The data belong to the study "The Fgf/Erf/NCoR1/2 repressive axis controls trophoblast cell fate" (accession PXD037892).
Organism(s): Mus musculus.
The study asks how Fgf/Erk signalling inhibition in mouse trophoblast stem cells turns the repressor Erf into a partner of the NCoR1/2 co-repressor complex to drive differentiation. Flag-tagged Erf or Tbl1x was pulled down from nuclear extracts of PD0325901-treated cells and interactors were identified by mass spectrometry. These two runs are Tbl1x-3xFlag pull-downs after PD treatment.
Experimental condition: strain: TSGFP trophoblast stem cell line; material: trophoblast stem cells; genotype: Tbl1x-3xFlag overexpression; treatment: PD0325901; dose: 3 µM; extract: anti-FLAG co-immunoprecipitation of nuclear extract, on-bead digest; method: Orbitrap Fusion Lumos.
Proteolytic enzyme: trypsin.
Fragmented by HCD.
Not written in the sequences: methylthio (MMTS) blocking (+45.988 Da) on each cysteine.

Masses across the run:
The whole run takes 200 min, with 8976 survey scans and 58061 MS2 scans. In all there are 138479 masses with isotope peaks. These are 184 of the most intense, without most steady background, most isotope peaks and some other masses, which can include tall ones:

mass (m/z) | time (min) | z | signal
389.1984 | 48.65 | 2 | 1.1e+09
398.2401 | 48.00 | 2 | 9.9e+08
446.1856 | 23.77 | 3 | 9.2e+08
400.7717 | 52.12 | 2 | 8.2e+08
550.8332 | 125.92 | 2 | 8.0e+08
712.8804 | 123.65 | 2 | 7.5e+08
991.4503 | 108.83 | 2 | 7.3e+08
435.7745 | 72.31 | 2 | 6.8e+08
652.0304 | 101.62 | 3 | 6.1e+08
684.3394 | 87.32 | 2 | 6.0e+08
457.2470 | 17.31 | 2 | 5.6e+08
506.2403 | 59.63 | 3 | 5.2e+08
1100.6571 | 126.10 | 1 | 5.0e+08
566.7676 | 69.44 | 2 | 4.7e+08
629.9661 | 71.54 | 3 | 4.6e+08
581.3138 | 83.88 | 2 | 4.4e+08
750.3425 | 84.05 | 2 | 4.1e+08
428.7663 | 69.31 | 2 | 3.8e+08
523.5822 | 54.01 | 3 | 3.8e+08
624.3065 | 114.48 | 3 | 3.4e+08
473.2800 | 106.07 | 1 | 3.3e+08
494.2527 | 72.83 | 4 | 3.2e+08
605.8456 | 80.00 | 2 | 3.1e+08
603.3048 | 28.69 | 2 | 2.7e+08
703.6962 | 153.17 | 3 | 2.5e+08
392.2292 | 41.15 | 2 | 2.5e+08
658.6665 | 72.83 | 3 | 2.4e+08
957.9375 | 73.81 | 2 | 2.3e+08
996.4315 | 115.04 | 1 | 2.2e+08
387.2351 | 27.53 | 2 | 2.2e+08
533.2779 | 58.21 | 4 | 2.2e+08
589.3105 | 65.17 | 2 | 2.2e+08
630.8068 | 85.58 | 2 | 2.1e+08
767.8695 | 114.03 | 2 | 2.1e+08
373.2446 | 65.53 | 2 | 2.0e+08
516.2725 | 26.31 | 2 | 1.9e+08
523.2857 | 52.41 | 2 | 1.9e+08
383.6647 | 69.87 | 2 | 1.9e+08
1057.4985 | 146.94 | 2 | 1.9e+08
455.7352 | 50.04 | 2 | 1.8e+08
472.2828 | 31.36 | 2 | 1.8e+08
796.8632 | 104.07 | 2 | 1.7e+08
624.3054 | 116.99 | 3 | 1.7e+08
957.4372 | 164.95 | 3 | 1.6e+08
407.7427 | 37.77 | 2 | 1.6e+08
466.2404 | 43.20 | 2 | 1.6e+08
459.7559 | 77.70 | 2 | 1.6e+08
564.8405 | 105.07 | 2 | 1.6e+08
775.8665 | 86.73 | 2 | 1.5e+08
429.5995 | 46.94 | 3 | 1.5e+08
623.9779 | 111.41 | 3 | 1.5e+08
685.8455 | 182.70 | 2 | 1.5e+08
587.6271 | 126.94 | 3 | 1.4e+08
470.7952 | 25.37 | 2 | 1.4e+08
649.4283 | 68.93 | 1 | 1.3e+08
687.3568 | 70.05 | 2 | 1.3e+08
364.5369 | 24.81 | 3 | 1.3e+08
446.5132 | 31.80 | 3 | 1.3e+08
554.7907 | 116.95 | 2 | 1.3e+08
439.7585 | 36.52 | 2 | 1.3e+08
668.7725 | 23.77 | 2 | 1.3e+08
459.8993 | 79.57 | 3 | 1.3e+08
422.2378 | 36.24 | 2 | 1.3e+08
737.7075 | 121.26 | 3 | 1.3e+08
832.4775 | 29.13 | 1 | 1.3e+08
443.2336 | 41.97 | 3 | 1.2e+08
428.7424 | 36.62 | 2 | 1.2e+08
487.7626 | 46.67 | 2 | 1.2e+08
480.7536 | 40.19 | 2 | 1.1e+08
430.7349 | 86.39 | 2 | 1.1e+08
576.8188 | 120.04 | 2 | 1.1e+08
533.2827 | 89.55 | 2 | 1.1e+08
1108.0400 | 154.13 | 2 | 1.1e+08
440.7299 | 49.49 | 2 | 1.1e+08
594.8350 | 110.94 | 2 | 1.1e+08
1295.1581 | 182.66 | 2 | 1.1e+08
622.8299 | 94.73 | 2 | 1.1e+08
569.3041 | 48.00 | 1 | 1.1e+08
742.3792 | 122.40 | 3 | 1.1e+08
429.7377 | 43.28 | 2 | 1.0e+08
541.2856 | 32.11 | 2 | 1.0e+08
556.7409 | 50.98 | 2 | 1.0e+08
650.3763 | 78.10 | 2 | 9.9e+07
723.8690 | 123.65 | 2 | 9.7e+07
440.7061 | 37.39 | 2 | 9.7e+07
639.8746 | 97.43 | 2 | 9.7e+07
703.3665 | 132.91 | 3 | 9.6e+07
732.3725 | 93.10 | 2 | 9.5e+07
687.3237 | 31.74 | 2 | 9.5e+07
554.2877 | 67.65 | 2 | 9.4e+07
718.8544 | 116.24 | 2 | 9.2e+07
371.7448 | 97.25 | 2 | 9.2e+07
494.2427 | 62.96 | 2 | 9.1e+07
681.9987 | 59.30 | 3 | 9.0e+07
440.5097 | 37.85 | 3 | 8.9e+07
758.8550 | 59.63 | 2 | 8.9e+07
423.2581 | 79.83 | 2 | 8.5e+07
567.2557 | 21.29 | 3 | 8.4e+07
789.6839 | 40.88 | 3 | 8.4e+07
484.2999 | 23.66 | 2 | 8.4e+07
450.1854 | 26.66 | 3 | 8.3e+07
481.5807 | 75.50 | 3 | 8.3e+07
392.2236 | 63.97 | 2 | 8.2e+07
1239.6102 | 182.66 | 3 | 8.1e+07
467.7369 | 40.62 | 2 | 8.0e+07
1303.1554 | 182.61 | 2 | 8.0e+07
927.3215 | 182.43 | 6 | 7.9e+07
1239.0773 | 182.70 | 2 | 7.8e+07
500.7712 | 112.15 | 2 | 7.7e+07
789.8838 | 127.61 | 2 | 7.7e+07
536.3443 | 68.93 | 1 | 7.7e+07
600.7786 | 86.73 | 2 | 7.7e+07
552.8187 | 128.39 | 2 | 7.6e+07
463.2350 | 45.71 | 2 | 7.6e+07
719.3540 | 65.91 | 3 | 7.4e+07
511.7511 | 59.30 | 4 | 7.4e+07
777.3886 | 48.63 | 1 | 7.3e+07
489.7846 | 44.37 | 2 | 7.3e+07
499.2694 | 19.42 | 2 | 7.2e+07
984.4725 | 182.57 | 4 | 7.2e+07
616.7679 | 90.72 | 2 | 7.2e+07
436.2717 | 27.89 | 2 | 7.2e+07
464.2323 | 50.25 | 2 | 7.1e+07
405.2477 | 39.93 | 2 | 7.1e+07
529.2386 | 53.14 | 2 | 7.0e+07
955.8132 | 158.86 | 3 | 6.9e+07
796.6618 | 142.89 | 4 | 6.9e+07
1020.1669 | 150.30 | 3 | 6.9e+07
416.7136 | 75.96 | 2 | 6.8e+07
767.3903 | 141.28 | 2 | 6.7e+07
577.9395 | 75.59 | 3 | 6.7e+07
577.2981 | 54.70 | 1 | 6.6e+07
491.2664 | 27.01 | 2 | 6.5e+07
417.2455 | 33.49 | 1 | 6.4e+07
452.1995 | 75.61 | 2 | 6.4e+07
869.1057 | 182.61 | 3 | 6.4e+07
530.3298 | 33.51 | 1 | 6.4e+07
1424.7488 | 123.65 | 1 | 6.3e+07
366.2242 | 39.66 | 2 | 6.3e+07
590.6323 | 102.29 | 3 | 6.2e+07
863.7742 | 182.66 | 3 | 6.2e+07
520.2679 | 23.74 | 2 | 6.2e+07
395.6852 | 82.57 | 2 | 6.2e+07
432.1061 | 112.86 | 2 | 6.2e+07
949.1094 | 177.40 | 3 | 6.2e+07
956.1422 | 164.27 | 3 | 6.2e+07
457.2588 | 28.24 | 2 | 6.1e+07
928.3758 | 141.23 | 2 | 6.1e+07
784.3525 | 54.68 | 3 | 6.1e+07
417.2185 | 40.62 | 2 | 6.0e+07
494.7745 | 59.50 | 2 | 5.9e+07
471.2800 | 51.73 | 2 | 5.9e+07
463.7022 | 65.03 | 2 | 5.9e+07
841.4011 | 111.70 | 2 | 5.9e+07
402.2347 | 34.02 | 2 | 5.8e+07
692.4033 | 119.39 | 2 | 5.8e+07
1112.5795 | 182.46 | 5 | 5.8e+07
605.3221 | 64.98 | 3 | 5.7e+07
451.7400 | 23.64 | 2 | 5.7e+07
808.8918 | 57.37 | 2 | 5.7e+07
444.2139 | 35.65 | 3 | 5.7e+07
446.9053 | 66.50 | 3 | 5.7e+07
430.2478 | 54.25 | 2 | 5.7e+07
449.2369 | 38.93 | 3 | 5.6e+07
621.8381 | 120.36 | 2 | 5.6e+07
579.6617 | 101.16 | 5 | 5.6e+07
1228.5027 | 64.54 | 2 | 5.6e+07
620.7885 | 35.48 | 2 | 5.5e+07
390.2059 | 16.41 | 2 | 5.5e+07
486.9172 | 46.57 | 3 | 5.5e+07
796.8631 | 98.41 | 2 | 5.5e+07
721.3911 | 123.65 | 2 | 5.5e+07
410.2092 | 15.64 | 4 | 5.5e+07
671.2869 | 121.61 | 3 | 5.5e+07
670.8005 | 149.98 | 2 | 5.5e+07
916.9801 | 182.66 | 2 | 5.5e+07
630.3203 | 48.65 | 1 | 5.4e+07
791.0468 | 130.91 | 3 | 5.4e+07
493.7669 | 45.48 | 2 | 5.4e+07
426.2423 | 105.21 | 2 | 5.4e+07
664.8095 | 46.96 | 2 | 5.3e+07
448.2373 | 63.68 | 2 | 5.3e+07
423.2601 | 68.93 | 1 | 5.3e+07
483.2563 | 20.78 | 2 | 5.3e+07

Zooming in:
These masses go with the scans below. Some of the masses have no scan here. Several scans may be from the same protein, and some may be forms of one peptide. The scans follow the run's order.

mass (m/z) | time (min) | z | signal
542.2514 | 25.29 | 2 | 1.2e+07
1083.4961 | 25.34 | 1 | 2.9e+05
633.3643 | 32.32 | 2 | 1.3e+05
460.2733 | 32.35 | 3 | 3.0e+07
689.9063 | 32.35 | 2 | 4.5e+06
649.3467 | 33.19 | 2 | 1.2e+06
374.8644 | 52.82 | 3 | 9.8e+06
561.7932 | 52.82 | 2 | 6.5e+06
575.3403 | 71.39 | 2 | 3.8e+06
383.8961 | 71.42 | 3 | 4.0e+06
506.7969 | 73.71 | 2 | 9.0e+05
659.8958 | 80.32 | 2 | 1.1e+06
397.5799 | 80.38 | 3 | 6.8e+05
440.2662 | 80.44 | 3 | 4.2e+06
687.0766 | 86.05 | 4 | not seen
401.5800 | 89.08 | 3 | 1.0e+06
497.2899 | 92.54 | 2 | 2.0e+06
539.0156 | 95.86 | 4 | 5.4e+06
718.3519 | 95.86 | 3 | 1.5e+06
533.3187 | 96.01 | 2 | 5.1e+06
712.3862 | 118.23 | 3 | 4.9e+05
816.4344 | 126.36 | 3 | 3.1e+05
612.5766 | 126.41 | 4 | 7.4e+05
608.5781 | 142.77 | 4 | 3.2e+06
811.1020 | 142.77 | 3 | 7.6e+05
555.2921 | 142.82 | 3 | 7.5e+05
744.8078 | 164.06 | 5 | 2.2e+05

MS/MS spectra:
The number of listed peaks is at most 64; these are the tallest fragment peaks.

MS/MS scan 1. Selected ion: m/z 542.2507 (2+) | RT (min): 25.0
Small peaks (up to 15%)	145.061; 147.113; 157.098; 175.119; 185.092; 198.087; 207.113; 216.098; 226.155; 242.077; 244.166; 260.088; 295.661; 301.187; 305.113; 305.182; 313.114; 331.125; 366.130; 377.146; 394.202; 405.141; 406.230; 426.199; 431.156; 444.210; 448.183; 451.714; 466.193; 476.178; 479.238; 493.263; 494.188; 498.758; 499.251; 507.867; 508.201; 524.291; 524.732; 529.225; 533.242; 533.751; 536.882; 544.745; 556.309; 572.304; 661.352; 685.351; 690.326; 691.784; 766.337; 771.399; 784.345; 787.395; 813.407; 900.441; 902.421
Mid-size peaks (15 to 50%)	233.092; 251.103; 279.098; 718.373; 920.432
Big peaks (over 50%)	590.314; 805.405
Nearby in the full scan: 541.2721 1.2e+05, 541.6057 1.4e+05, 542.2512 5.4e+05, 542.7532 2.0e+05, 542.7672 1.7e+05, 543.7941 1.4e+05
Ions assigned:
y1 +K: 147.113
y3 +GT: 305.182
y4 +T: 406.230
y5 +S: 493.263
y6 +P: 590.314
y6^2+: 295.661
y7 +A: 661.352
y8 +G: 718.373
y9 +S: 805.405
y10 +D: 920.432
b2 +YD: 279.098
b3 +S: 366.130
b5 +GA: 494.188
y6-H2O: 572.304
y9-H2O: 787.395
y9-H2O^2+: 394.202
y10-H2O: 902.421
y10-H2O^2+: 451.714
b4-H2O: 405.141
b5-H2O: 476.178
a2: 251.103
a5: 466.193
p-H2O^2+: 533.242
int SG: 145.061
int PS-CO: 157.098
int PS: 185.092
int SGA-H2O: 198.087
int SGA: 216.098
int DSG-H2O: 242.077
int DSG: 260.088
int DSGA: 331.125
int PSTGT: 444.210
Leading candidate: YDSGAPSTGTK
Posterior probability: 99%
Competing matches: nothing close
Source protein: Nuclear receptor corepressor 2 (Ncor2, Q9WU42)

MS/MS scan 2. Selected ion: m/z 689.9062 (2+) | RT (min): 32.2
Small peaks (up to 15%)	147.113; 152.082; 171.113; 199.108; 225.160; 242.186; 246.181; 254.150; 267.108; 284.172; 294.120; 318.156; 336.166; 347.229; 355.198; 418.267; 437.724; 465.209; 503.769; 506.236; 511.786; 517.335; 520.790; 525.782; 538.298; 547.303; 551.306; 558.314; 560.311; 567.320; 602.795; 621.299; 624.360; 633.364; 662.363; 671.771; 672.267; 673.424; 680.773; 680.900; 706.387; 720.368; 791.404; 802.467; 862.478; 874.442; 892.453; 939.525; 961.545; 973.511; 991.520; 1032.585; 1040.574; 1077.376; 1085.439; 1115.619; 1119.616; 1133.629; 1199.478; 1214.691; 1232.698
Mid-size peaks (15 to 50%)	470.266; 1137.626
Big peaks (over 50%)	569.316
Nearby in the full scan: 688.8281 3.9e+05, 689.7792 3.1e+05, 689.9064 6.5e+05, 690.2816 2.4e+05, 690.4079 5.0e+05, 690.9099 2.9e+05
Ions assigned:
y1 +K: 147.113
y2 +V: 246.181
y3 +T: 347.229
y4 +A: 418.267
y5 +V: 517.335
y7 +GV: 673.424
y8 +E: 802.467
y9 +H: 939.525
y9^2+: 470.266
y10 +T: 1040.574
y10^2+: 520.790
y11 +P: 1137.626
y11^2+: 569.316
y12^2+ +K: 633.364
b2 +LK: 242.186
b6: 706.387
b8 +GV: 862.478
b9 +V: 961.545
b10 +A: 1032.585
b11 +T: 1133.629
b11^2+: 567.320
b12 +V: 1232.698
y10-H2O^2+: 511.786
y11-H2O: 1119.616
y12-H2O^2+: 624.360
b2-NH3: 225.160
b11-H2O: 1115.619
b11-H2O^2+: 558.314
b12-H2O: 1214.691
p-H2O^2+: 680.900
int VA: 171.113
int PT: 199.108
int HE: 267.108
int PTH-H2O: 318.156
int PTH: 336.166
int PTHE: 465.209
int PTHEGV: 621.299
Leading candidate: LKPTHEGVVATVK
Posterior probability: 99%
Competing matches: nothing close
Source protein: Nuclear receptor corepressor 2 (Ncor2, Q9WU42)

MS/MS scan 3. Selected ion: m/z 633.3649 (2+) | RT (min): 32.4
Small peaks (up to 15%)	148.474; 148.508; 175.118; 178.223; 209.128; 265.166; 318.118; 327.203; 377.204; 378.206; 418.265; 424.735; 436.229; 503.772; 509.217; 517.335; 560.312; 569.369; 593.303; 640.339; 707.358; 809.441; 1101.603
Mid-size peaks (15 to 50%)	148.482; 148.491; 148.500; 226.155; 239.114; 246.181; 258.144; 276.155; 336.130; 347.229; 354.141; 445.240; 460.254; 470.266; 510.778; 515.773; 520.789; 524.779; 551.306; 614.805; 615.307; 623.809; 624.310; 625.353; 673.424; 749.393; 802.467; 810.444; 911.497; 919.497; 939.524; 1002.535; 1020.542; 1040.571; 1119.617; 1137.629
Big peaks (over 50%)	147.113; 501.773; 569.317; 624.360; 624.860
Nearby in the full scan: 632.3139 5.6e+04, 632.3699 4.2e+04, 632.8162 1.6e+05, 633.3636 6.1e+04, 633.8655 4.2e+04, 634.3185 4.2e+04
Against scan 2, this peptide measures about 113.08 Da lighter. The two peak together, so the shorter may have broken off the longer in the ion source. Shared peaks include scan 2's y7, y8, y9, y9^2+, y10, y10^2+, y11 and y11^2+. Moved by the same mass, divided by the ion's charge: scan 2's b6 to 593.303 (b5 here), b8 to 749.393 (b7 here), b10 to 919.497 (b9 here), b11 to 1020.542 (b10 here), b11^2+ to 510.778 (b10^2+ here).
Ions assigned:
y1 +K: 147.113
y2 +V: 246.181
y3 +T: 347.229
y4 +A: 418.265
y5 +V: 517.335
y7 +GV: 673.424
y8 +E: 802.467
y9 +H: 939.524
y9^2+: 470.266
y10 +T: 1040.571
y10^2+: 520.789
y11 +P: 1137.629
y11^2+: 569.317
b2 +KP: 226.155
b3 +T: 327.203
b5 +HE: 593.303
b7 +GV: 749.393
b8^2+ +V: 424.735
b9 +A: 919.497
b9^2+: 460.254
b10 +T: 1020.542
b10^2+: 510.778
b11 +V: 1119.617
b11^2+: 560.312
b2-NH3: 209.128
b10-H2O: 1002.535
b10-H2O^2+: 501.773
b11-H2O: 1101.603
b11-H2O^2+: 551.306
p-H2O^2+: 624.360
int TH: 239.114
p-H2O^2+ 13C: 624.860
Leading candidate: KPTHEGVVATVK
Posterior probability: 99%
Competing matches: nothing close
Source protein: Nuclear receptor corepressor 2 (Ncor2, Q9WU42)

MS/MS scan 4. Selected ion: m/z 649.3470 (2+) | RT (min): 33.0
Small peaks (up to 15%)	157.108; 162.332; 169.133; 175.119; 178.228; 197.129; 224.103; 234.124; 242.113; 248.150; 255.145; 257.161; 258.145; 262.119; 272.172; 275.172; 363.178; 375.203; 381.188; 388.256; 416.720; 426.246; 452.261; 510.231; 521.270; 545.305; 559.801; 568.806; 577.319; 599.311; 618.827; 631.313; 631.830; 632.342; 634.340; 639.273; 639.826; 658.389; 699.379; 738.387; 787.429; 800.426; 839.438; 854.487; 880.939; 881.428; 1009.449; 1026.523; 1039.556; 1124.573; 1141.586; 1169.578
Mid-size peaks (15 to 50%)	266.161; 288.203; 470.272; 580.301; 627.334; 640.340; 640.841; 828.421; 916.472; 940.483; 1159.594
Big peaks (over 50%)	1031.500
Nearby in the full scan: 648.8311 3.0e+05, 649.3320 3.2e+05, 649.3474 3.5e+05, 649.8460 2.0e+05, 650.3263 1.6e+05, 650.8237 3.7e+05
Ions assigned:
y1 +R: 175.119
y2 +P: 272.172
y4 +PT: 470.272
y5 +E: 599.311
y10^2+: 577.319
b3 +GSP: 242.113
b7: 699.379
b8 +E: 828.421
b10 +PT: 1026.523
y1-H2O: 157.108
y2-NH3: 255.145
y4-H2O: 452.261
y6-NH3: 738.387
y7-NH3: 839.438
y8-NH3: 940.483
y9-NH3: 1039.556
y10-NH3^2+: 568.806
b3-H2O: 224.103
a8: 800.426
p-H2O^2+: 640.340
p-H2O^2+ 13C: 640.841
Leading candidate: GSPVTTREPTPR
Posterior probability: 99%
Competing matches: nothing close
Source protein: Nuclear receptor corepressor 2 (Ncor2, Q9WU42)
Likely interfering peptide: HKDEEIQELR (2+), giving b2 266.161, y2 288.203, b3 381.188, b4 510.231, y4 545.305, b5 639.273, y5 658.389, y6 787.429, y7 916.472, y8 1031.500, y9 1159.594

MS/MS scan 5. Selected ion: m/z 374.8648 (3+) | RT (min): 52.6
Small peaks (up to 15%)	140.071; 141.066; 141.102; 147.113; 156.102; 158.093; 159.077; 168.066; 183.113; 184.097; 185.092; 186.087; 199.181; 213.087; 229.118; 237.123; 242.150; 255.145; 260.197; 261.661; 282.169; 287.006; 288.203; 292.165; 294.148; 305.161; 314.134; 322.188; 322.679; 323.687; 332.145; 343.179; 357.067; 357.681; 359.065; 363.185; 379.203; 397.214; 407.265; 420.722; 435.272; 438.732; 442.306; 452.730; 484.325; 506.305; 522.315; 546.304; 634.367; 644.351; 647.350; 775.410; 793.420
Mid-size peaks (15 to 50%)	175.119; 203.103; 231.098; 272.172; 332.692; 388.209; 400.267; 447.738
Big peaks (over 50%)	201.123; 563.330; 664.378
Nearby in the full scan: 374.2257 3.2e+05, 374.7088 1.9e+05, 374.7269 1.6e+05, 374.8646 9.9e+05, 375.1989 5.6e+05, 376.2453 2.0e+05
Ions assigned:
y1 +R: 175.119
y2 +P: 272.172
y3 +K: 400.267
y4 +Y: 563.330
y4^2+: 282.169
y5 +T: 664.378
y5^2+: 332.692
y6 +E: 793.420
y6^2+: 397.214
y7^2+ +T: 447.738
b2 +DL: 229.118
y1-NH3: 158.093
y2-NH3: 255.145
y4-NH3: 546.304
y5-NH3: 647.350
y5-H2O^2+: 323.687
y6-H2O: 775.410
y6-H2O^2+: 388.209
y7-H2O^2+: 438.732
a2: 201.123
int TE-CO: 203.103
int TE-H2O: 213.087
int TE: 231.098
int YK: 292.165
int TET-H2O: 314.134
int TET: 332.145
Leading candidate: DLTETYKPR
Posterior probability: 99%
Competing matches: nothing close
Source protein: Nuclear receptor corepressor 2 (Ncor2, Q9WU42)

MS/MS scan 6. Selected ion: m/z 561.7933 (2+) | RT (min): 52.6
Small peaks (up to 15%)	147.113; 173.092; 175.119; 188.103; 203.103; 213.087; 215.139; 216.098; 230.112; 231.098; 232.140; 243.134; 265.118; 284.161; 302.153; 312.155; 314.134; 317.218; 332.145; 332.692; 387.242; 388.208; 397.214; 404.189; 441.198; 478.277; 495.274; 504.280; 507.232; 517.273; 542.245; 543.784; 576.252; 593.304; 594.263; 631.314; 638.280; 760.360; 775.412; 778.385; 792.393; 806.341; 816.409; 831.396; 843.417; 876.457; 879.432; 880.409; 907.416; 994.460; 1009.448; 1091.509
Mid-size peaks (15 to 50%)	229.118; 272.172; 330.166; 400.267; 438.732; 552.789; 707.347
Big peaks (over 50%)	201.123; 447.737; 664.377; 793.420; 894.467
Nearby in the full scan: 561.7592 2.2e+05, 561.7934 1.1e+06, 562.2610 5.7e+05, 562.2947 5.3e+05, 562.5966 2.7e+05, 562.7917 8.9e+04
The same neutral mass as scan 5, in a different charge state and at about the same time. The peaks in common include scan 5's y1, y2, y3, y5, y5^2+, y6, y6^2+ and y7^2+.
Ions assigned:
y1 +R: 175.119
y2 +P: 272.172
y3 +K: 400.267
y5 +TY: 664.377
y5^2+: 332.692
y6 +E: 793.420
y6^2+: 397.214
y7 +T: 894.467
y7^2+: 447.737
y8^2+ +L: 504.280
b2 +DL: 229.118
b3 +T: 330.166
y6-H2O: 775.412
y6-H2O^2+: 388.208
y7-H2O: 876.457
y7-H2O^2+: 438.732
y8-H2O^2+: 495.274
b3-H2O: 312.155
b4-H2O: 441.198
b5-H2O: 542.245
a2: 201.123
p-H2O^2+: 552.789
int TE-CO: 203.103
int TE-H2O: 213.087
int LT: 215.139
int TE: 231.098
int TY: 265.118
int TET-H2O: 314.134
int TET: 332.145
Leading candidate: DLTETYKPR
Posterior probability: 99%
Competing matches: nothing close
Source protein: Nuclear receptor corepressor 2 (Ncor2, Q9WU42)

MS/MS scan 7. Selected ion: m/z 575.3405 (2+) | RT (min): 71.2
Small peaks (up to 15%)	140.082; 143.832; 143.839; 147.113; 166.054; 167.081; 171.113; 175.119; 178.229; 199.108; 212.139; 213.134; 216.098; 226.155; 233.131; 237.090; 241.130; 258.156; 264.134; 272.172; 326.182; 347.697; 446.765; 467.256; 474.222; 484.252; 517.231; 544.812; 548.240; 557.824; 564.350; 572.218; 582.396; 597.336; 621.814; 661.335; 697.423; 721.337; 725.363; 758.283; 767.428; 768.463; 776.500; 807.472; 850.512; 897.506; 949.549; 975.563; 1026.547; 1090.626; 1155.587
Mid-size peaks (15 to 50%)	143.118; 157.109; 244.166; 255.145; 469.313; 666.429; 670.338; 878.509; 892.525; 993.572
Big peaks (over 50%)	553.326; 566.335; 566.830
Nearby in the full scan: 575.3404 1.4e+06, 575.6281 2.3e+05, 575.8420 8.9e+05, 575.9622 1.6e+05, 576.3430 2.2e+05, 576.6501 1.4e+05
Ions assigned:
y1 +R: 175.119
y2 +P: 272.172
y6: 666.429
y8 +PE: 892.525
y8^2+: 446.765
y9 +T: 993.572
b2 +RT: 258.156
b4 +PE: 484.252
b5 +L: 597.336
b6^2+ +P: 347.697
b7 +L: 807.472
b8 +A: 878.509
b9 +P: 975.563
y1-H2O: 157.109
y2-NH3: 255.145
y3-NH3: 326.182
b2-NH3: 241.130
a8: 850.512
p-H2O^2+: 566.335
p-NH3^2+: 566.830
int TP-CO: 171.113
int TP: 199.108
Leading candidate: RTPELPLAPR
Posterior probability: 99%
Competing matches: nothing close
Source protein: Nuclear receptor corepressor 2 (Ncor2, Q9WU42)

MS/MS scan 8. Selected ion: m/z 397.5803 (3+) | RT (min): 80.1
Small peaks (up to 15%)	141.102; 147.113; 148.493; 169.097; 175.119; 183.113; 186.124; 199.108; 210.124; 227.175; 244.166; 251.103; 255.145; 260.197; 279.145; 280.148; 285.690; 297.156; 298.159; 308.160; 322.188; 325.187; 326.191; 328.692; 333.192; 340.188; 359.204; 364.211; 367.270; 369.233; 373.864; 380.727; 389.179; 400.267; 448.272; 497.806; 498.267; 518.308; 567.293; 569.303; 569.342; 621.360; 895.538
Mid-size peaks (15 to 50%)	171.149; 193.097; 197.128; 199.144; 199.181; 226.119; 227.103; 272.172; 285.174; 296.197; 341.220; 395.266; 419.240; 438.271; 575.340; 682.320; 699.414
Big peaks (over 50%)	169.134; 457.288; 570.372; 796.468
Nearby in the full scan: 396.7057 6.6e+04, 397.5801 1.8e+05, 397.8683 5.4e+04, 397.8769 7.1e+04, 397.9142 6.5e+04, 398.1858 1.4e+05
Ions assigned:
y1 +R: 175.119
y2 +P: 272.172
y3 +K: 400.267
y4 +G: 457.288
y5 +L: 570.372
y5^2+: 285.690
y6 +E: 699.414
y7 +P: 796.468
y8 +V: 895.538
y8^2+: 448.272
y9^2+ +V: 497.806
b2 +PV: 197.128
b3 +V: 296.197
b4 +V: 395.266
b6 +PE: 621.360
y2-NH3: 255.145
a2: 169.134
a4: 367.270
int VV-CO: 171.149
int GK: 186.124
int PE-CO: 199.108
int VV: 199.144
int PE: 227.103
int PEL: 340.188
Leading candidate: PVVVPELGKPR
Posterior probability: 99%
Competing matches: nothing close
Source protein: Nuclear receptor corepressor 2 (Ncor2, Q9WU42)

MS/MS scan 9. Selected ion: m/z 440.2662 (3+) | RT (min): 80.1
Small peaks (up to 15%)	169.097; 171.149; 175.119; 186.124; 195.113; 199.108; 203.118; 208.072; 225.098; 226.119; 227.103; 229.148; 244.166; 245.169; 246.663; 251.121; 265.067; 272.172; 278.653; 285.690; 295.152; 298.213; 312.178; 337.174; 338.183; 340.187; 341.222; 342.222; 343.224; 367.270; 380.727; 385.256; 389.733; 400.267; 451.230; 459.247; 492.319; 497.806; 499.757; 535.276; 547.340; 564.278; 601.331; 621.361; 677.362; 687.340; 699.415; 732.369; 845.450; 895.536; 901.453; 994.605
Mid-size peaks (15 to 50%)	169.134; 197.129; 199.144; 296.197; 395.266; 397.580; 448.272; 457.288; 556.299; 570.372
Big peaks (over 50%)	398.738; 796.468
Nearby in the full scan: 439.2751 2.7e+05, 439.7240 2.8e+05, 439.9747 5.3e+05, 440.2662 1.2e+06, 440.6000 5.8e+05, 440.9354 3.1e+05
Relative to scan 8, the neutral mass is about 128.06 Da heavier. Shared peaks include that scan's y4, y5, y5^2+, y6, y7, y8, y8^2+ and y9^2+.
Ions assigned:
y1 +R: 175.119
y2 +P: 272.172
y3 +K: 400.267
y4 +G: 457.288
y4^2+: 229.148
y5 +L: 570.372
y5^2+: 285.690
y6 +E: 699.415
y7 +P: 796.468
y7^2+: 398.738
y8 +V: 895.536
y8^2+: 448.272
y9 +V: 994.605
y9^2+: 497.806
y10^2+ +V: 547.340
y11^3+ +P: 397.580
b3 +GAP: 226.119
y7-H2O^2+: 389.733
int AP: 169.097
int PV-CO: 169.134
int VV-CO: 171.149
int GK: 186.124
int PV: 197.129
int PE-CO: 199.108
int VV: 199.144
int PE: 227.103
int PVV: 296.197
int VVV: 298.213
int PEL: 340.187
int PVVV: 395.266
int PVVVP: 492.319
int PVVVPE: 621.361
Leading candidate: GAPVVVPELGKPR
Posterior probability: 99%
Competing matches: nothing close
Source protein: Nuclear receptor corepressor 2 (Ncor2, Q9WU42)
Likely interfering peptide: SHLPTHLDPAMPFHR (4+), giving b2 225.098, y2 312.178, b3 338.183, y3 459.247, y4 556.299, y5 687.340, b8 901.453

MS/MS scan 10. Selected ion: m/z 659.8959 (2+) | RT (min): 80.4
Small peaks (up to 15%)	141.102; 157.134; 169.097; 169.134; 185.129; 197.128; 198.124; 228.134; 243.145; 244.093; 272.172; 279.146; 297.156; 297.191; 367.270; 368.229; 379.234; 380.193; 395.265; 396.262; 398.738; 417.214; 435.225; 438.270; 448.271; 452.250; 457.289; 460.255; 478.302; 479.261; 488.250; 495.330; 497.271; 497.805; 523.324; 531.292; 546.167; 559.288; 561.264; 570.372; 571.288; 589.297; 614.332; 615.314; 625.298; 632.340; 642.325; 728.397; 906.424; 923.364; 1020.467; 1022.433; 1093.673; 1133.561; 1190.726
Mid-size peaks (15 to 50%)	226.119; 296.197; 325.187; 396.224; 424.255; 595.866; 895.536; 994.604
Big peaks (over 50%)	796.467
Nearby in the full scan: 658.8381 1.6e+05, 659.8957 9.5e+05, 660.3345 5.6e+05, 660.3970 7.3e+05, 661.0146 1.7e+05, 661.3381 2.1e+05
The same neutral mass as scan 9, in a different charge state and at about the same time. Shared peaks include that scan's y4, y5, y7, y7^2+, y8, y8^2+, y9 and y9^2+.
Ions assigned:
y2 +PR: 272.172
y4 +GK: 457.289
y5 +L: 570.372
y7 +PE: 796.467
y7^2+: 398.738
y8 +V: 895.536
y8^2+: 448.271
y9 +V: 994.604
y9^2+: 497.805
y10 +V: 1093.673
y11 +P: 1190.726
y11^2+: 595.866
b3 +GAP: 226.119
b4 +V: 325.187
b5 +V: 424.255
b6 +V: 523.324
a3: 198.124
a4: 297.191
a5: 396.262
a6: 495.330
int AP-CO: 141.102
int AP: 169.097
int PV-CO: 169.134
int PV: 197.128
int PVV: 296.197
int PVVV: 395.265
Leading candidate: GAPVVVPELGKPR
Posterior probability: 99%
Competing matches: nothing close
Source protein: Nuclear receptor corepressor 2 (Ncor2, Q9WU42)

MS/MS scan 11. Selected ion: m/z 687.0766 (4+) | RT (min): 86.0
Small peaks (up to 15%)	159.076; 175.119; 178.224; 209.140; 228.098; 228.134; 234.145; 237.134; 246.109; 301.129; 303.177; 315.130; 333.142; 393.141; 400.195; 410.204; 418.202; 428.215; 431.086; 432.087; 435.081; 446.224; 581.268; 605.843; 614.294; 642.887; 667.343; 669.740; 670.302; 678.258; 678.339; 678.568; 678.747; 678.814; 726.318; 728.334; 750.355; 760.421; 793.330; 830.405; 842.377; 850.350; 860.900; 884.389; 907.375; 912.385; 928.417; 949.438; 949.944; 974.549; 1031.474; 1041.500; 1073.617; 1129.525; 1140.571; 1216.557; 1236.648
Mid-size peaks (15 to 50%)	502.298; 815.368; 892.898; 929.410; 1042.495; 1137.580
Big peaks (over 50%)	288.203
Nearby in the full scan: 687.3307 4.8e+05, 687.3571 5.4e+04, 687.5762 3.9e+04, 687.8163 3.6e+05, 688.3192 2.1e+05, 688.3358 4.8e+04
Ions assigned:
y1 +R: 175.119
y2 +Q: 303.177
y7: 750.355
y15^2+: 842.377
y16^2+ +T: 892.898
y17^2+ +I: 949.438
y13-NH3^2+: 726.318
y16-CH4SO^2+: 860.900
y16-NH3^2+: 884.389
b6-H2O: 667.343
b7-H2O: 830.405
y17^2+ 13C: 949.944
Leading candidate: QTIINDYITSQQMHHNAASAM[Oxidation]AQR
Posterior probability: 85%
Competing matches: another sequence or form, probability 15%
Source protein: Nuclear receptor corepressor 2 (Ncor2, Q9WU42)
Likely interfering peptide: TGSSLNSFYDQR (2+), giving b2 159.076, b3 246.109, b4 333.142, y3 418.202, b5 446.224, y4 581.268, y5 728.334, y6 815.368, y7 929.410, y8 1042.495, y9 1129.525, y10 1216.557

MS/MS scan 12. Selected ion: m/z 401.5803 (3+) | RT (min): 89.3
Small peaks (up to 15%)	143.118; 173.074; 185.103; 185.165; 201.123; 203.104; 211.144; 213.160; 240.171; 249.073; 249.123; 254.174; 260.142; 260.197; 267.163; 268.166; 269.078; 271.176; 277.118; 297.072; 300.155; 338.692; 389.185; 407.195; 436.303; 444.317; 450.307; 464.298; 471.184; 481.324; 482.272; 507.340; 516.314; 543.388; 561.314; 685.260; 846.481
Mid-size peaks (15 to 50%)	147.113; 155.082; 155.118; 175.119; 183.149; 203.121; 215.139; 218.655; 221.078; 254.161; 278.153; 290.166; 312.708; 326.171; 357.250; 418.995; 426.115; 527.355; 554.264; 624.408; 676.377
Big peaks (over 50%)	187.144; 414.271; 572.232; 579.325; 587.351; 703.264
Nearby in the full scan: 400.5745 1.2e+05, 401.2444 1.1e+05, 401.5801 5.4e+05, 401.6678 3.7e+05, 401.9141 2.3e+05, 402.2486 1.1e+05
Ions assigned:
y1 +K: 147.113
y2 +L: 260.197
y3 +P: 357.250
y4 +G: 414.271
y5 +L: 527.355
y6 +P: 624.408
y6^2+: 312.708
b2 +PR: 254.161
b4 +PL: 464.298
b5 +D: 579.325
b5^2+: 290.166
b6 +P: 676.377
b6^2+: 338.692
b8 +LG: 846.481
b5-H2O: 561.314
a4: 436.303
int PLG: 268.166
int PLD: 326.171
int RPLD: 482.272
Leading candidate: PRPLDPLGPLK
Posterior probability: 99%
Competing matches: nothing close
Source protein: Nuclear receptor corepressor 2 (Ncor2, Q9WU42)

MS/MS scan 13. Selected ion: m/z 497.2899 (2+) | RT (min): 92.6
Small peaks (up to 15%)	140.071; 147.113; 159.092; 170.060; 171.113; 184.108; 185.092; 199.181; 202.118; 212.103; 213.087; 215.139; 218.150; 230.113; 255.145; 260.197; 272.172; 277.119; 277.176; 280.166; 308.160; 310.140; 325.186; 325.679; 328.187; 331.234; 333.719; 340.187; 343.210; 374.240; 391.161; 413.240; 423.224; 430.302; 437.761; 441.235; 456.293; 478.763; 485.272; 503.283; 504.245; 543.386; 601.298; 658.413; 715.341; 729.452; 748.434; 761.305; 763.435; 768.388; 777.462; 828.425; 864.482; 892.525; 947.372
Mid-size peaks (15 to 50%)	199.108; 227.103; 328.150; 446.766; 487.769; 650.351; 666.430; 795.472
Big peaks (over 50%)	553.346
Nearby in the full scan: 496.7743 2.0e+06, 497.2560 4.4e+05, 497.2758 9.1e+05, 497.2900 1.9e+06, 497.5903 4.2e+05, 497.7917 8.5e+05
Relative to scan 7, this peptide measures about 156.10 Da lighter. Recurring here: that scan's y2, y6, y8 and y8^2+. Shifted by that mass: that scan's b4 to 328.150 (b3 here), b5 to 441.235 (b4 here).
Ions assigned:
y2 +PR: 272.172
y3 +A: 343.210
y4 +L: 456.293
y5 +P: 553.346
y5^2+: 277.176
y6 +L: 666.430
y6^2+: 333.719
y7 +E: 795.472
y8 +P: 892.525
y8^2+: 446.766
b2 +TP: 199.108
b3 +E: 328.150
b4 +L: 441.235
y2-NH3: 255.145
y7-H2O: 777.462
y8-H2O^2+: 437.761
b3-H2O: 310.140
b4-H2O: 423.224
a2: 171.113
a4: 413.240
int PE: 227.103
int PEL: 340.187
Leading candidate: TPELPLAPR
Posterior probability: 99%
Competing matches: nothing close
Source protein: Nuclear receptor corepressor 2 (Ncor2, Q9WU42)

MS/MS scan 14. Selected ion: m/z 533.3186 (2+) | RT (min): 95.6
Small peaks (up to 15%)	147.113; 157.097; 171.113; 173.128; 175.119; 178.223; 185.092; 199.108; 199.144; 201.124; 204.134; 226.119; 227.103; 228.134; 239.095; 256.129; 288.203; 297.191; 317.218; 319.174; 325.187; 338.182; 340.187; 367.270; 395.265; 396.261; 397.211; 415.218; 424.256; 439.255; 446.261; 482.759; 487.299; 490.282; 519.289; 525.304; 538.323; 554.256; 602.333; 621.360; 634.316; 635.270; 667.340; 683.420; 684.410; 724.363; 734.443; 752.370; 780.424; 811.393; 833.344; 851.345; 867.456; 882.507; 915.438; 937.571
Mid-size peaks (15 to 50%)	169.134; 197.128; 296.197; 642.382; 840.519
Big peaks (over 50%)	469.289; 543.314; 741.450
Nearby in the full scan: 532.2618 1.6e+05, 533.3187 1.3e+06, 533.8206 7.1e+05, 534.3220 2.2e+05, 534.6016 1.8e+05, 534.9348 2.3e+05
Compared with scan 9, this peptide measures about 253.15 Da lighter. Shared peaks include that scan's b3. Moved by the same mass: that scan's y3 to 147.113 (y1 here), y4 to 204.134 (y2 here), y5 to 317.218 (y3 here), y6 to 446.261 (y4 here), y7 to 543.314 (y5 here).
Ions assigned:
y1 +K: 147.113
y2 +G: 204.134
y3 +L: 317.218
y4 +E: 446.261
y5 +P: 543.314
y6 +V: 642.382
y7 +V: 741.450
y8 +V: 840.519
y9 +P: 937.571
y9^2+: 469.289
b3 +GAP: 226.119
b4 +V: 325.187
b5 +V: 424.256
y5-H2O: 525.304
a4: 297.191
a5: 396.261
int PV-CO: 169.134
int LG: 171.113
int PV: 197.128
int PE-CO: 199.108
int VV: 199.144
int PE: 227.103
int PVV: 296.197
int PEL: 340.187
int PVVV: 395.265
int PELG: 397.211
int VPEL: 439.255
int PVVVPE: 621.360
Leading candidate: GAPVVVPELGK
Posterior probability: 99%
Competing matches: nothing close
Source protein: Nuclear receptor corepressor 2 (Ncor2, Q9WU42)

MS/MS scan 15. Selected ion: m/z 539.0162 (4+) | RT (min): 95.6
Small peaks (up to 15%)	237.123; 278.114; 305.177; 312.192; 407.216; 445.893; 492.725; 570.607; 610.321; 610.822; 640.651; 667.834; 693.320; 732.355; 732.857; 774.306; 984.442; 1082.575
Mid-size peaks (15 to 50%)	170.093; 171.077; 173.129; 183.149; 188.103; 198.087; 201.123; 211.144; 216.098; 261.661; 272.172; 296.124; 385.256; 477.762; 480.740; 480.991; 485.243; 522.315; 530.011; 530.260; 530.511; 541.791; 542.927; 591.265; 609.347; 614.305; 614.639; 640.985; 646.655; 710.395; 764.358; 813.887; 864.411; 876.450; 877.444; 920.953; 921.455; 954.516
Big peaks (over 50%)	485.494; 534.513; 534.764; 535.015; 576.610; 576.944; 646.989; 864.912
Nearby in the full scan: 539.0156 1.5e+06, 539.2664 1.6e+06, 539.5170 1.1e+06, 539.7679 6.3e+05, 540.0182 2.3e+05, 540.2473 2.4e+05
Ions assigned:
y2 +PR: 272.172
y3 +L: 385.256
y4 +H: 522.315
y4^2+: 261.661
y5 +S: 609.347
y5^2+: 305.177
y6 +T: 710.395
y8 +PF: 954.516
y8^2+: 477.762
y10 +GA: 1082.575
y10^2+: 541.791
y11^2+ +H: 610.321
y11^3+: 407.216
y12^2+ +D: 667.834
y13^2+ +E: 732.355
y14^2+ +Y: 813.887
y14^3+: 542.927
y15^2+ +T: 864.411
y15^3+: 576.610
y16^2+ +L: 920.953
y16^3+: 614.305
y17^3+ +P: 646.655
y17^4+: 485.243
b2 +QS: 216.098
b2-H2O: 198.087
b3-NH3: 296.124
b11-H2O^2+: 591.265
a2: 188.103
p-H2O^4+: 534.513
p-NH3^4+: 534.764
int PL-CO: 183.149
int PL: 211.144
int PLT: 312.192
y17^4+ 13C: 485.494
p-NH3^4+ 13C: 535.015
y15^3+ 13C: 576.944
y11^2+ 13C: 610.822
y16^3+ 13C: 614.639
y17^3+ 13C: 646.989
y13^2+ 13C: 732.857
y15^2+ 13C: 864.912
y16^2+ 13C: 921.455
Leading candidate: QSPLTYEDHGAPFTSHLPR
Posterior probability: 99%
Competing matches: nothing close
Source protein: Nuclear receptor corepressor 2 (Ncor2, Q9WU42)

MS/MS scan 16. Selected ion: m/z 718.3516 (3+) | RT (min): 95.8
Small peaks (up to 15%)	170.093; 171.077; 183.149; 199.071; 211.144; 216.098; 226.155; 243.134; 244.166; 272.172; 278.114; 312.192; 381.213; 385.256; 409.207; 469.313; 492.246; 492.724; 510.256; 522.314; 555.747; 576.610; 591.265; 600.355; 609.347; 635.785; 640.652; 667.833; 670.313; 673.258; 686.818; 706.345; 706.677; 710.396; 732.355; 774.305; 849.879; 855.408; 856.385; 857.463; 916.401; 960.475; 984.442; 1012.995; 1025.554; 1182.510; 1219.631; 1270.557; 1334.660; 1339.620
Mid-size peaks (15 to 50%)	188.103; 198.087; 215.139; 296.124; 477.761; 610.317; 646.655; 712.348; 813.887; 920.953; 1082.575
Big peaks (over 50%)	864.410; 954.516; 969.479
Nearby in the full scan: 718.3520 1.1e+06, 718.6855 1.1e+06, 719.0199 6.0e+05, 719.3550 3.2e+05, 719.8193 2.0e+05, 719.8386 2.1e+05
The same neutral mass as scan 15, in a different charge state and at about the same time. The peaks in common include scan 15's y10, y11^2+, y12^2+, y13^2+, y14^2+, y15^2+, y16^2+ and y17^3+.
Ions assigned:
y2 +PR: 272.172
y3 +L: 385.256
y4 +H: 522.314
y5 +S: 609.347
y6 +T: 710.396
y7 +F: 857.463
y8 +P: 954.516
y8^2+: 477.761
y9 +A: 1025.554
y10 +G: 1082.575
y11 +H: 1219.631
y11^2+: 610.317
y12 +D: 1334.660
y12^2+: 667.833
y13^2+ +E: 732.355
y14^2+ +Y: 813.887
y15^2+ +T: 864.410
y16^2+ +L: 920.953
y17^2+ +P: 969.479
y17^3+: 646.655
y18^2+ +S: 1012.995
b2 +QS: 216.098
y15-H2O^2+: 855.408
y17-H2O^2+: 960.475
b2-H2O: 198.087
b2-NH3: 199.071
b3-NH3: 296.124
b4-NH3: 409.207
b5-NH3: 510.256
b8-H2O: 916.401
b10-H2O^2+: 555.747
b11-NH3: 1182.510
b11-H2O^2+: 591.265
a2: 188.103
p-H2O^3+: 712.348
int PL-CO: 183.149
int PL: 211.144
int LT: 215.139
int PLT: 312.192
Leading candidate: QSPLTYEDHGAPFTSHLPR
Posterior probability: 99%
Competing matches: nothing close
Source protein: Nuclear receptor corepressor 2 (Ncor2, Q9WU42)

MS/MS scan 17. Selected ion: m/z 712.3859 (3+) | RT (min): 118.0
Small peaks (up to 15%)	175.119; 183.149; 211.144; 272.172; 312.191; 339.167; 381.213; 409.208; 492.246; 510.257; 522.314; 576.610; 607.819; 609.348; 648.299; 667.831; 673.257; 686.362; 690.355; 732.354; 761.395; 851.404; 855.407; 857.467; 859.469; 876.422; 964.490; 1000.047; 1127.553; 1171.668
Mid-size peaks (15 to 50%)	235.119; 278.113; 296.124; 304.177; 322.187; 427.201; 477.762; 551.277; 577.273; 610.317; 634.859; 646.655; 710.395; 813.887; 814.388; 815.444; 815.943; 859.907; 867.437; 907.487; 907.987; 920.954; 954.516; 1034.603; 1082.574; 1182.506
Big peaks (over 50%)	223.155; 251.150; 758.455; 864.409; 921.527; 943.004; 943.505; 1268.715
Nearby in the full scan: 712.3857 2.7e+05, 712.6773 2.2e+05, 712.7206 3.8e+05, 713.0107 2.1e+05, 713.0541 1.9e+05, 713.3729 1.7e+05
Ions assigned:
y1 +R: 175.119
y6: 758.455
y7 +Y: 921.527
y8 +L: 1034.603
y9 +H: 1171.668
y10 +P: 1268.715
y10^2+: 634.859
y13^2+ +PTY: 815.444
y15^2+ +PS: 907.487
y16^2+ +A: 943.004
b2 +HL: 251.150
b3 +A: 322.187
b8: 867.437
b9 +P: 964.490
b10^2+ +H: 551.277
b11^2+ +L: 607.819
b3-H2O: 304.177
b7-H2O: 686.362
a2: 223.155
int PH: 235.119
y13^2+ 13C: 815.943
y15^2+ 13C: 907.987
y16^2+ 13C: 943.505
Leading candidate: HLAPSPTYPHLYPPYLIR
Posterior probability: 99%
Competing matches: nothing close
Source protein: Nuclear receptor corepressor 2 (Ncor2, Q9WU42)

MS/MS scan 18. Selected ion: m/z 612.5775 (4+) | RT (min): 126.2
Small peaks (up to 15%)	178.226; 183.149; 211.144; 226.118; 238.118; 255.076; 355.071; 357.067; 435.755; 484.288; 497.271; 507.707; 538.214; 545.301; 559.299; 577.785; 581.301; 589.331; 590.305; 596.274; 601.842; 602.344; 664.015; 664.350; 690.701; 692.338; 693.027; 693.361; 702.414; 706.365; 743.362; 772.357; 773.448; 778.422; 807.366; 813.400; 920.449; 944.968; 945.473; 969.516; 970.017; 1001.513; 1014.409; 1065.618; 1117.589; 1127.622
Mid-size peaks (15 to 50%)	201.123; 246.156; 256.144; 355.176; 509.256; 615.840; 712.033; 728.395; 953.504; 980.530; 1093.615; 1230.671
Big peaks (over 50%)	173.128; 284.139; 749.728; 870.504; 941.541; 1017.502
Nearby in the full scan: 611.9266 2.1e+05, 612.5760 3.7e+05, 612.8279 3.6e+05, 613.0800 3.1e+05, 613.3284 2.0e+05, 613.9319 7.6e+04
Ions assigned:
y2 +AR: 246.156
y6: 692.338
y7 +D: 807.366
y8 +L: 920.449
y9 +P: 1017.502
y9^2+: 509.256
y10^2+ +H: 577.785
y18^3+: 664.015
y19^3+ +S: 693.027
y20^3+ +G: 712.033
y21^3+ +I: 749.728
b2 +SI: 201.123
y7-CH4SO: 743.362
y9-CH4SO: 953.504
a2: 173.128
y18^3+ 13C: 664.350
y19^3+ 13C: 693.361
Leading candidate: SIIGSPGRPFPALHPLDIM[Oxidation]ADAR
Posterior probability: 90%
Competing matches: nothing close
Source protein: Nuclear receptor corepressor 2 (Ncor2, Q9WU42)

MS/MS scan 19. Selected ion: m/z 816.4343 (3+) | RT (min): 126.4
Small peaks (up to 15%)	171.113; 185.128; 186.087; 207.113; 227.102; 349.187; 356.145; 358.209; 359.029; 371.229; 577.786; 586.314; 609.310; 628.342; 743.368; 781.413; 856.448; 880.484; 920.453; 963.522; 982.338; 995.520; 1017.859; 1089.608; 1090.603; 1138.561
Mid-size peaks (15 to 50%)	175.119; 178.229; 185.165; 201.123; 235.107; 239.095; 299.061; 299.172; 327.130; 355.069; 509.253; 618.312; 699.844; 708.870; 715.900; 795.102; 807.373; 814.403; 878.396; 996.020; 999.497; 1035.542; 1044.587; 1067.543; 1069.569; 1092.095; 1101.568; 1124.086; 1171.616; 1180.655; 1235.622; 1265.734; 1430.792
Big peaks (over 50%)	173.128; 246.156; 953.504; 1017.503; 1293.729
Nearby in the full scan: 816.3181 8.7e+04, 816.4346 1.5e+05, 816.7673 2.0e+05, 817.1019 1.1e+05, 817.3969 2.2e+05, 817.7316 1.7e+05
The same neutral mass as scan 18, in a different charge state and at about the same time. Shared peaks include scan 18's b2, y2, y7, y8, y9, y9^2+ and y10^2+.
Ions assigned:
y1 +R: 175.119
y2 +A: 246.156
y7: 807.373
y8 +L: 920.453
y9 +P: 1017.503
y9^2+: 509.253
y10^2+ +H: 577.786
y18^2+: 995.520
y20^2+ +GS: 1067.543
y21^2+ +I: 1124.086
b2 +SI: 201.123
b4 +IG: 371.229
b12: 1180.655
b13 +L: 1293.729
b14 +H: 1430.792
b14^2+: 715.900
b21^2+: 1101.568
y6-CH4SO: 628.342
y7-CH4SO: 743.368
y8-CH4SO: 856.448
y9-CH4SO: 953.504
y9-H2O: 999.497
y18-CH4SO^2+: 963.522
y21-CH4SO^2+: 1092.095
y22-H2O^2+: 1171.616
b20-NH3^2+: 1035.542
a2: 173.128
a13: 1265.734
p-CH4SO^3+: 795.102
int IG: 171.113
int AL: 185.128
y18^2+ 13C: 996.020
Leading candidate: SIIGSPGRPFPALHPLDIM[Oxidation]ADAR
Posterior probability: 99%
Competing matches: nothing close
Source protein: Nuclear receptor corepressor 2 (Ncor2, Q9WU42)

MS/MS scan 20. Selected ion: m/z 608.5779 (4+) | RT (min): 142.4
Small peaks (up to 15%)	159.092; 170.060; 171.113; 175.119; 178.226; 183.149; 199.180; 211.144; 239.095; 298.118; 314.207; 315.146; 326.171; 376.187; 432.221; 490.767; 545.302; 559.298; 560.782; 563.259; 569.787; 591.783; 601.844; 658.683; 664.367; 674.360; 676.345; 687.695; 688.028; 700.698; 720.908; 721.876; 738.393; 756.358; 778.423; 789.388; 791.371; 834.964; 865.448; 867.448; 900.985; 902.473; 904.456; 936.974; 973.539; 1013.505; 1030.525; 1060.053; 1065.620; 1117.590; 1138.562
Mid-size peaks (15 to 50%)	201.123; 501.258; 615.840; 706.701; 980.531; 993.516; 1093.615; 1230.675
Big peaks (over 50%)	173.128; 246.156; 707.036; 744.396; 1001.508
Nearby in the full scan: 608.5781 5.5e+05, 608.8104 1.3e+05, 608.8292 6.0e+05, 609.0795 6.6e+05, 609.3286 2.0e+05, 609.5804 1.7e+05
Against scan 18, the neutral mass is about 16.00 Da lighter. Shared peaks include that scan's b2 and y2. Shifted by that mass, divided by the ion's charge: scan 18's y6 to 676.345, y7 to 791.371, y8 to 904.456, y9 to 1001.508, y9^2+ to 501.258.
Ions assigned:
y1 +R: 175.119
y2 +A: 246.156
y4 +AD: 432.221
y5 +M: 563.259
y6 +I: 676.345
y7 +D: 791.371
y8 +L: 904.456
y9 +P: 1001.508
y9^2+: 501.258
y10 +H: 1138.562
y10^2+: 569.787
y18^3+: 658.683
y19^3+ +S: 687.695
y20^3+ +G: 706.701
y21^3+ +I: 744.396
b2 +SI: 201.123
b3 +I: 314.207
y10-H2O^2+: 560.782
a2: 173.128
int IG: 171.113
int PL-CO: 183.149
int PL: 211.144
int PLD: 326.171
y19^3+ 13C: 688.028
y20^3+ 13C: 707.036
Leading candidate: SIIGSPGRPFPALHPLDIMADAR
Posterior probability: 99%
Competing matches: nothing close
Source protein: Nuclear receptor corepressor 2 (Ncor2, Q9WU42)
Likely interfering peptide: WQLDNWLNK (2+), giving b2 315.146, y5 674.360, y6 789.388, y7 902.473, y8 1030.525

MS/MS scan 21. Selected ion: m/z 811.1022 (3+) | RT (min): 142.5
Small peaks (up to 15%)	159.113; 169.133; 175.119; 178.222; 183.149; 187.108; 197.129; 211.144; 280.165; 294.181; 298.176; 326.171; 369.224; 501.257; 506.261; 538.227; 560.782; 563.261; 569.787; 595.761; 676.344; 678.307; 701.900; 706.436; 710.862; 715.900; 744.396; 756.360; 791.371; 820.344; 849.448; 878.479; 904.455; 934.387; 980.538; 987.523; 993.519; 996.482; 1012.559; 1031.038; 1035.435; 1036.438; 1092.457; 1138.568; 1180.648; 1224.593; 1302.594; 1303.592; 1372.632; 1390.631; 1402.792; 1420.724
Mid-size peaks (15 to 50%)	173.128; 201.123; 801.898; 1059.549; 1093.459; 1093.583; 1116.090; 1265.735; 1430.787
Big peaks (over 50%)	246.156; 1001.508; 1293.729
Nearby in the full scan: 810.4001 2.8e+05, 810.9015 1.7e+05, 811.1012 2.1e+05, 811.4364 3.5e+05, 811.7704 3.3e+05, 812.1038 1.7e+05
Same neutral mass as scan 20, at another charge and at about the same time. Recurring here: that scan's y6, y7, y8, y9, y9^2+, y10, y10^2+ and y21^3+.
Ions assigned:
y1 +R: 175.119
y2 +A: 246.156
y5 +MAD: 563.261
y6 +I: 676.344
y7 +D: 791.371
y8 +L: 904.455
y9 +P: 1001.508
y9^2+: 501.257
y10 +H: 1138.568
y10^2+: 569.787
y18^2+: 987.523
y19^2+ +S: 1031.038
y20^2+ +G: 1059.549
y21^2+ +I: 1116.090
y21^3+: 744.396
b2 +SI: 201.123
b10: 1012.559
b12 +PA: 1180.648
b13 +L: 1293.729
b14 +H: 1430.787
b14^2+: 715.900
b17^2+ +PLD: 878.479
b21^2+: 1093.583
y10-H2O^2+: 560.782
a2: 173.128
a13: 1265.735
a14: 1402.792
int PL-CO: 183.149
int PL: 211.144
int PLD: 326.171
Leading candidate: SIIGSPGRPFPALHPLDIMADAR
Posterior probability: 99%
Competing matches: nothing close
Source protein: Nuclear receptor corepressor 2 (Ncor2, Q9WU42)

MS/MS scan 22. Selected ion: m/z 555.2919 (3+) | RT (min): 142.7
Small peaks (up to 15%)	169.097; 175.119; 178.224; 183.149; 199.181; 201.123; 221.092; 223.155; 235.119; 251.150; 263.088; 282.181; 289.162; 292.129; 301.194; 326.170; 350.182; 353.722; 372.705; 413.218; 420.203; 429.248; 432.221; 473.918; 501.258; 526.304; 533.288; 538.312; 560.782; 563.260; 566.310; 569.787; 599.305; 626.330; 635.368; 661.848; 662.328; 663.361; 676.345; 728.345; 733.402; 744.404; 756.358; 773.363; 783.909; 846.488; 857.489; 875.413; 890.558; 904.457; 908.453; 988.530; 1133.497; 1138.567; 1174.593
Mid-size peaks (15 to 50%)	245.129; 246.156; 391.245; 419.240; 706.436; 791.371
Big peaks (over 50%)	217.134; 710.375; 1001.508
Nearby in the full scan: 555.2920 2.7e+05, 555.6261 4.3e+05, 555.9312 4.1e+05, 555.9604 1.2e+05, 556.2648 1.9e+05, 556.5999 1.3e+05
Relative to scan 20, this peptide measures about 767.43 Da lighter. The peaks in common include that scan's y5, y6, y7, y8, y9, y9^2+, y10 and y10^2+.
Ions assigned:
y1 +R: 175.119
y2 +A: 246.156
y4 +AD: 432.221
y5 +M: 563.260
y6 +I: 676.345
y7 +D: 791.371
y8 +L: 904.457
y9 +P: 1001.508
y9^2+: 501.258
y10 +H: 1138.567
y10^2+: 569.787
y11^2+ +L: 626.330
y12^2+ +A: 661.848
y13^2+ +P: 710.375
y13^3+: 473.918
y14^2+ +F: 783.909
b2 +PF: 245.129
b4 +PA: 413.218
b5 +L: 526.304
b6 +H: 663.361
b9 +PLD: 988.530
y7-H2O: 773.363
y10-H2O^2+: 560.782
a2: 217.134
a6: 635.368
int PA: 169.097
int LH-CO: 223.155
int HP: 235.119
int LH: 251.150
int PAL: 282.181
int PLD: 326.170
int PALH: 419.240
int FPAL: 429.248
Leading candidate: PFPALHPLDIMADAR
Posterior probability: 99%
Competing matches: nothing close
Source protein: Nuclear receptor corepressor 2 (Ncor2, Q9WU42)

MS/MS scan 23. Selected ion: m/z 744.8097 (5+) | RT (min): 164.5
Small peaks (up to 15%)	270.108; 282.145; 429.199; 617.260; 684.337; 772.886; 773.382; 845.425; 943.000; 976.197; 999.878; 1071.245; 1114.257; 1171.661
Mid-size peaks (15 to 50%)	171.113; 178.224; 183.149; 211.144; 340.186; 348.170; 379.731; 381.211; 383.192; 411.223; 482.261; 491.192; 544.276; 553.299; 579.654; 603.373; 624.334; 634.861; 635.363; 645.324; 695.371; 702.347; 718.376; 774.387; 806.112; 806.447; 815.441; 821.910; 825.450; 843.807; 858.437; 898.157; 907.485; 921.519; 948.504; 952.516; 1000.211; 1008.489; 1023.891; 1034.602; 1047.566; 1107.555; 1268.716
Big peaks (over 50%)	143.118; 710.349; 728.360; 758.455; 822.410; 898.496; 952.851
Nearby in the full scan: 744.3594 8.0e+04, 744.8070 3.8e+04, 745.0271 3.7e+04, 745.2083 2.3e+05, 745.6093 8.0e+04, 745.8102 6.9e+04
Ions assigned:
y6: 758.455
y6^2+: 379.731
y7 +Y: 921.519
y8 +L: 1034.602
y9 +H: 1171.661
y10 +P: 1268.716
y10^2+: 634.861
y13^2+ +PTY: 815.441
y15^2+ +PS: 907.485
y16^2+ +A: 943.000
y20^3+: 806.112
y21^3+ +L: 843.807
y22^3+ +Y: 898.157
y23^3+ +Y: 952.516
y24^3+ +A: 976.197
y25^3+ +A: 999.878
b2 +GI: 171.113
a2: 143.118
int PSP: 282.145
int PLE: 340.186
int PSPT: 383.192
int PLEA: 411.223
int PLEAA: 482.261
int PLEAAA: 553.299
int PR[Dimethyl]HLA: 603.373
y10^2+ 13C: 635.363
y20^3+ 13C: 806.447
y22^3+ 13C: 898.496
y23^3+ 13C: 952.851
y25^3+ 13C: 1000.211
Leading candidate: GIPLEAAAAAYYLPR[Dimethyl]HLAPSPTYPHLYPPYLIR
Posterior probability: 30%
Competing matches: another sequence or form, probability 70%
Source protein: Nuclear receptor corepressor 2 (Ncor2, Q9WU42), if the peptide is right

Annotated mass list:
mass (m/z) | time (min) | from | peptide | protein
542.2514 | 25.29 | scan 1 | YDSGAPSTGTK | Ncor2
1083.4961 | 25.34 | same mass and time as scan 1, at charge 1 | YDSGAPSTGTK | Ncor2
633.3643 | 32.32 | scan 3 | KPTHEGVVATVK | Ncor2
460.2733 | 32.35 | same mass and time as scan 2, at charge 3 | LKPTHEGVVATVK | Ncor2
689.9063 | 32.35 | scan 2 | LKPTHEGVVATVK | Ncor2
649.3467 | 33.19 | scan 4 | GSPVTTREPTPR | Ncor2
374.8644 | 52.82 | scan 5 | DLTETYKPR | Ncor2
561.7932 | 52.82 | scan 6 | DLTETYKPR | Ncor2
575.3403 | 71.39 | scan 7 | RTPELPLAPR | Ncor2
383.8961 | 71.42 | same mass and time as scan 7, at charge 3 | RTPELPLAPR | Ncor2
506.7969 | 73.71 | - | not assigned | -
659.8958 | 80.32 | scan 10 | GAPVVVPELGKPR | Ncor2
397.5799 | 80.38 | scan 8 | PVVVPELGKPR | Ncor2
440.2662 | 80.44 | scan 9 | GAPVVVPELGKPR | Ncor2
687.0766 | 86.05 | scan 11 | QTIINDYITSQQMHHNAASAM[Oxidation]AQR | Ncor2
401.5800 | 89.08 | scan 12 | PRPLDPLGPLK | Ncor2
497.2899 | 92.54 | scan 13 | TPELPLAPR | Ncor2
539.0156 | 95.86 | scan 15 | QSPLTYEDHGAPFTSHLPR | Ncor2
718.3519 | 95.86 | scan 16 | QSPLTYEDHGAPFTSHLPR | Ncor2
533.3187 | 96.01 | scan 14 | GAPVVVPELGK | Ncor2
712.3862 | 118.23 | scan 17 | HLAPSPTYPHLYPPYLIR | Ncor2
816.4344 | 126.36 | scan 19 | SIIGSPGRPFPALHPLDIM[Oxidation]ADAR | Ncor2
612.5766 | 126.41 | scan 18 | SIIGSPGRPFPALHPLDIM[Oxidation]ADAR | Ncor2
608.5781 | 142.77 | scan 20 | SIIGSPGRPFPALHPLDIMADAR | Ncor2
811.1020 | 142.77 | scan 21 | SIIGSPGRPFPALHPLDIMADAR | Ncor2
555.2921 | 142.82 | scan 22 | PFPALHPLDIMADAR | Ncor2
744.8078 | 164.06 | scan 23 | GIPLEAAAAAYYLPR[Dimethyl]HLAPSPTYPHLYPPYLIR (only a guess) | Ncor2, if the peptide is right

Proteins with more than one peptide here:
- Scans 1, 2, 3, 4, 5, 6, 7, 8, 9, 10, 11, 12, 13, 14, 15, 16, 17, 18, 19, 20, 21 and 22: 16 peptides of Nuclear receptor corepressor 2 (Ncor2, Q9WU42). These scans cover residues 1359-1389, 1405-1414, 1429-1439, 1445-1467, 1495-1538, 1625-1642 and 1654-1677 of its 2472 residues. Scan 23 may belong here too.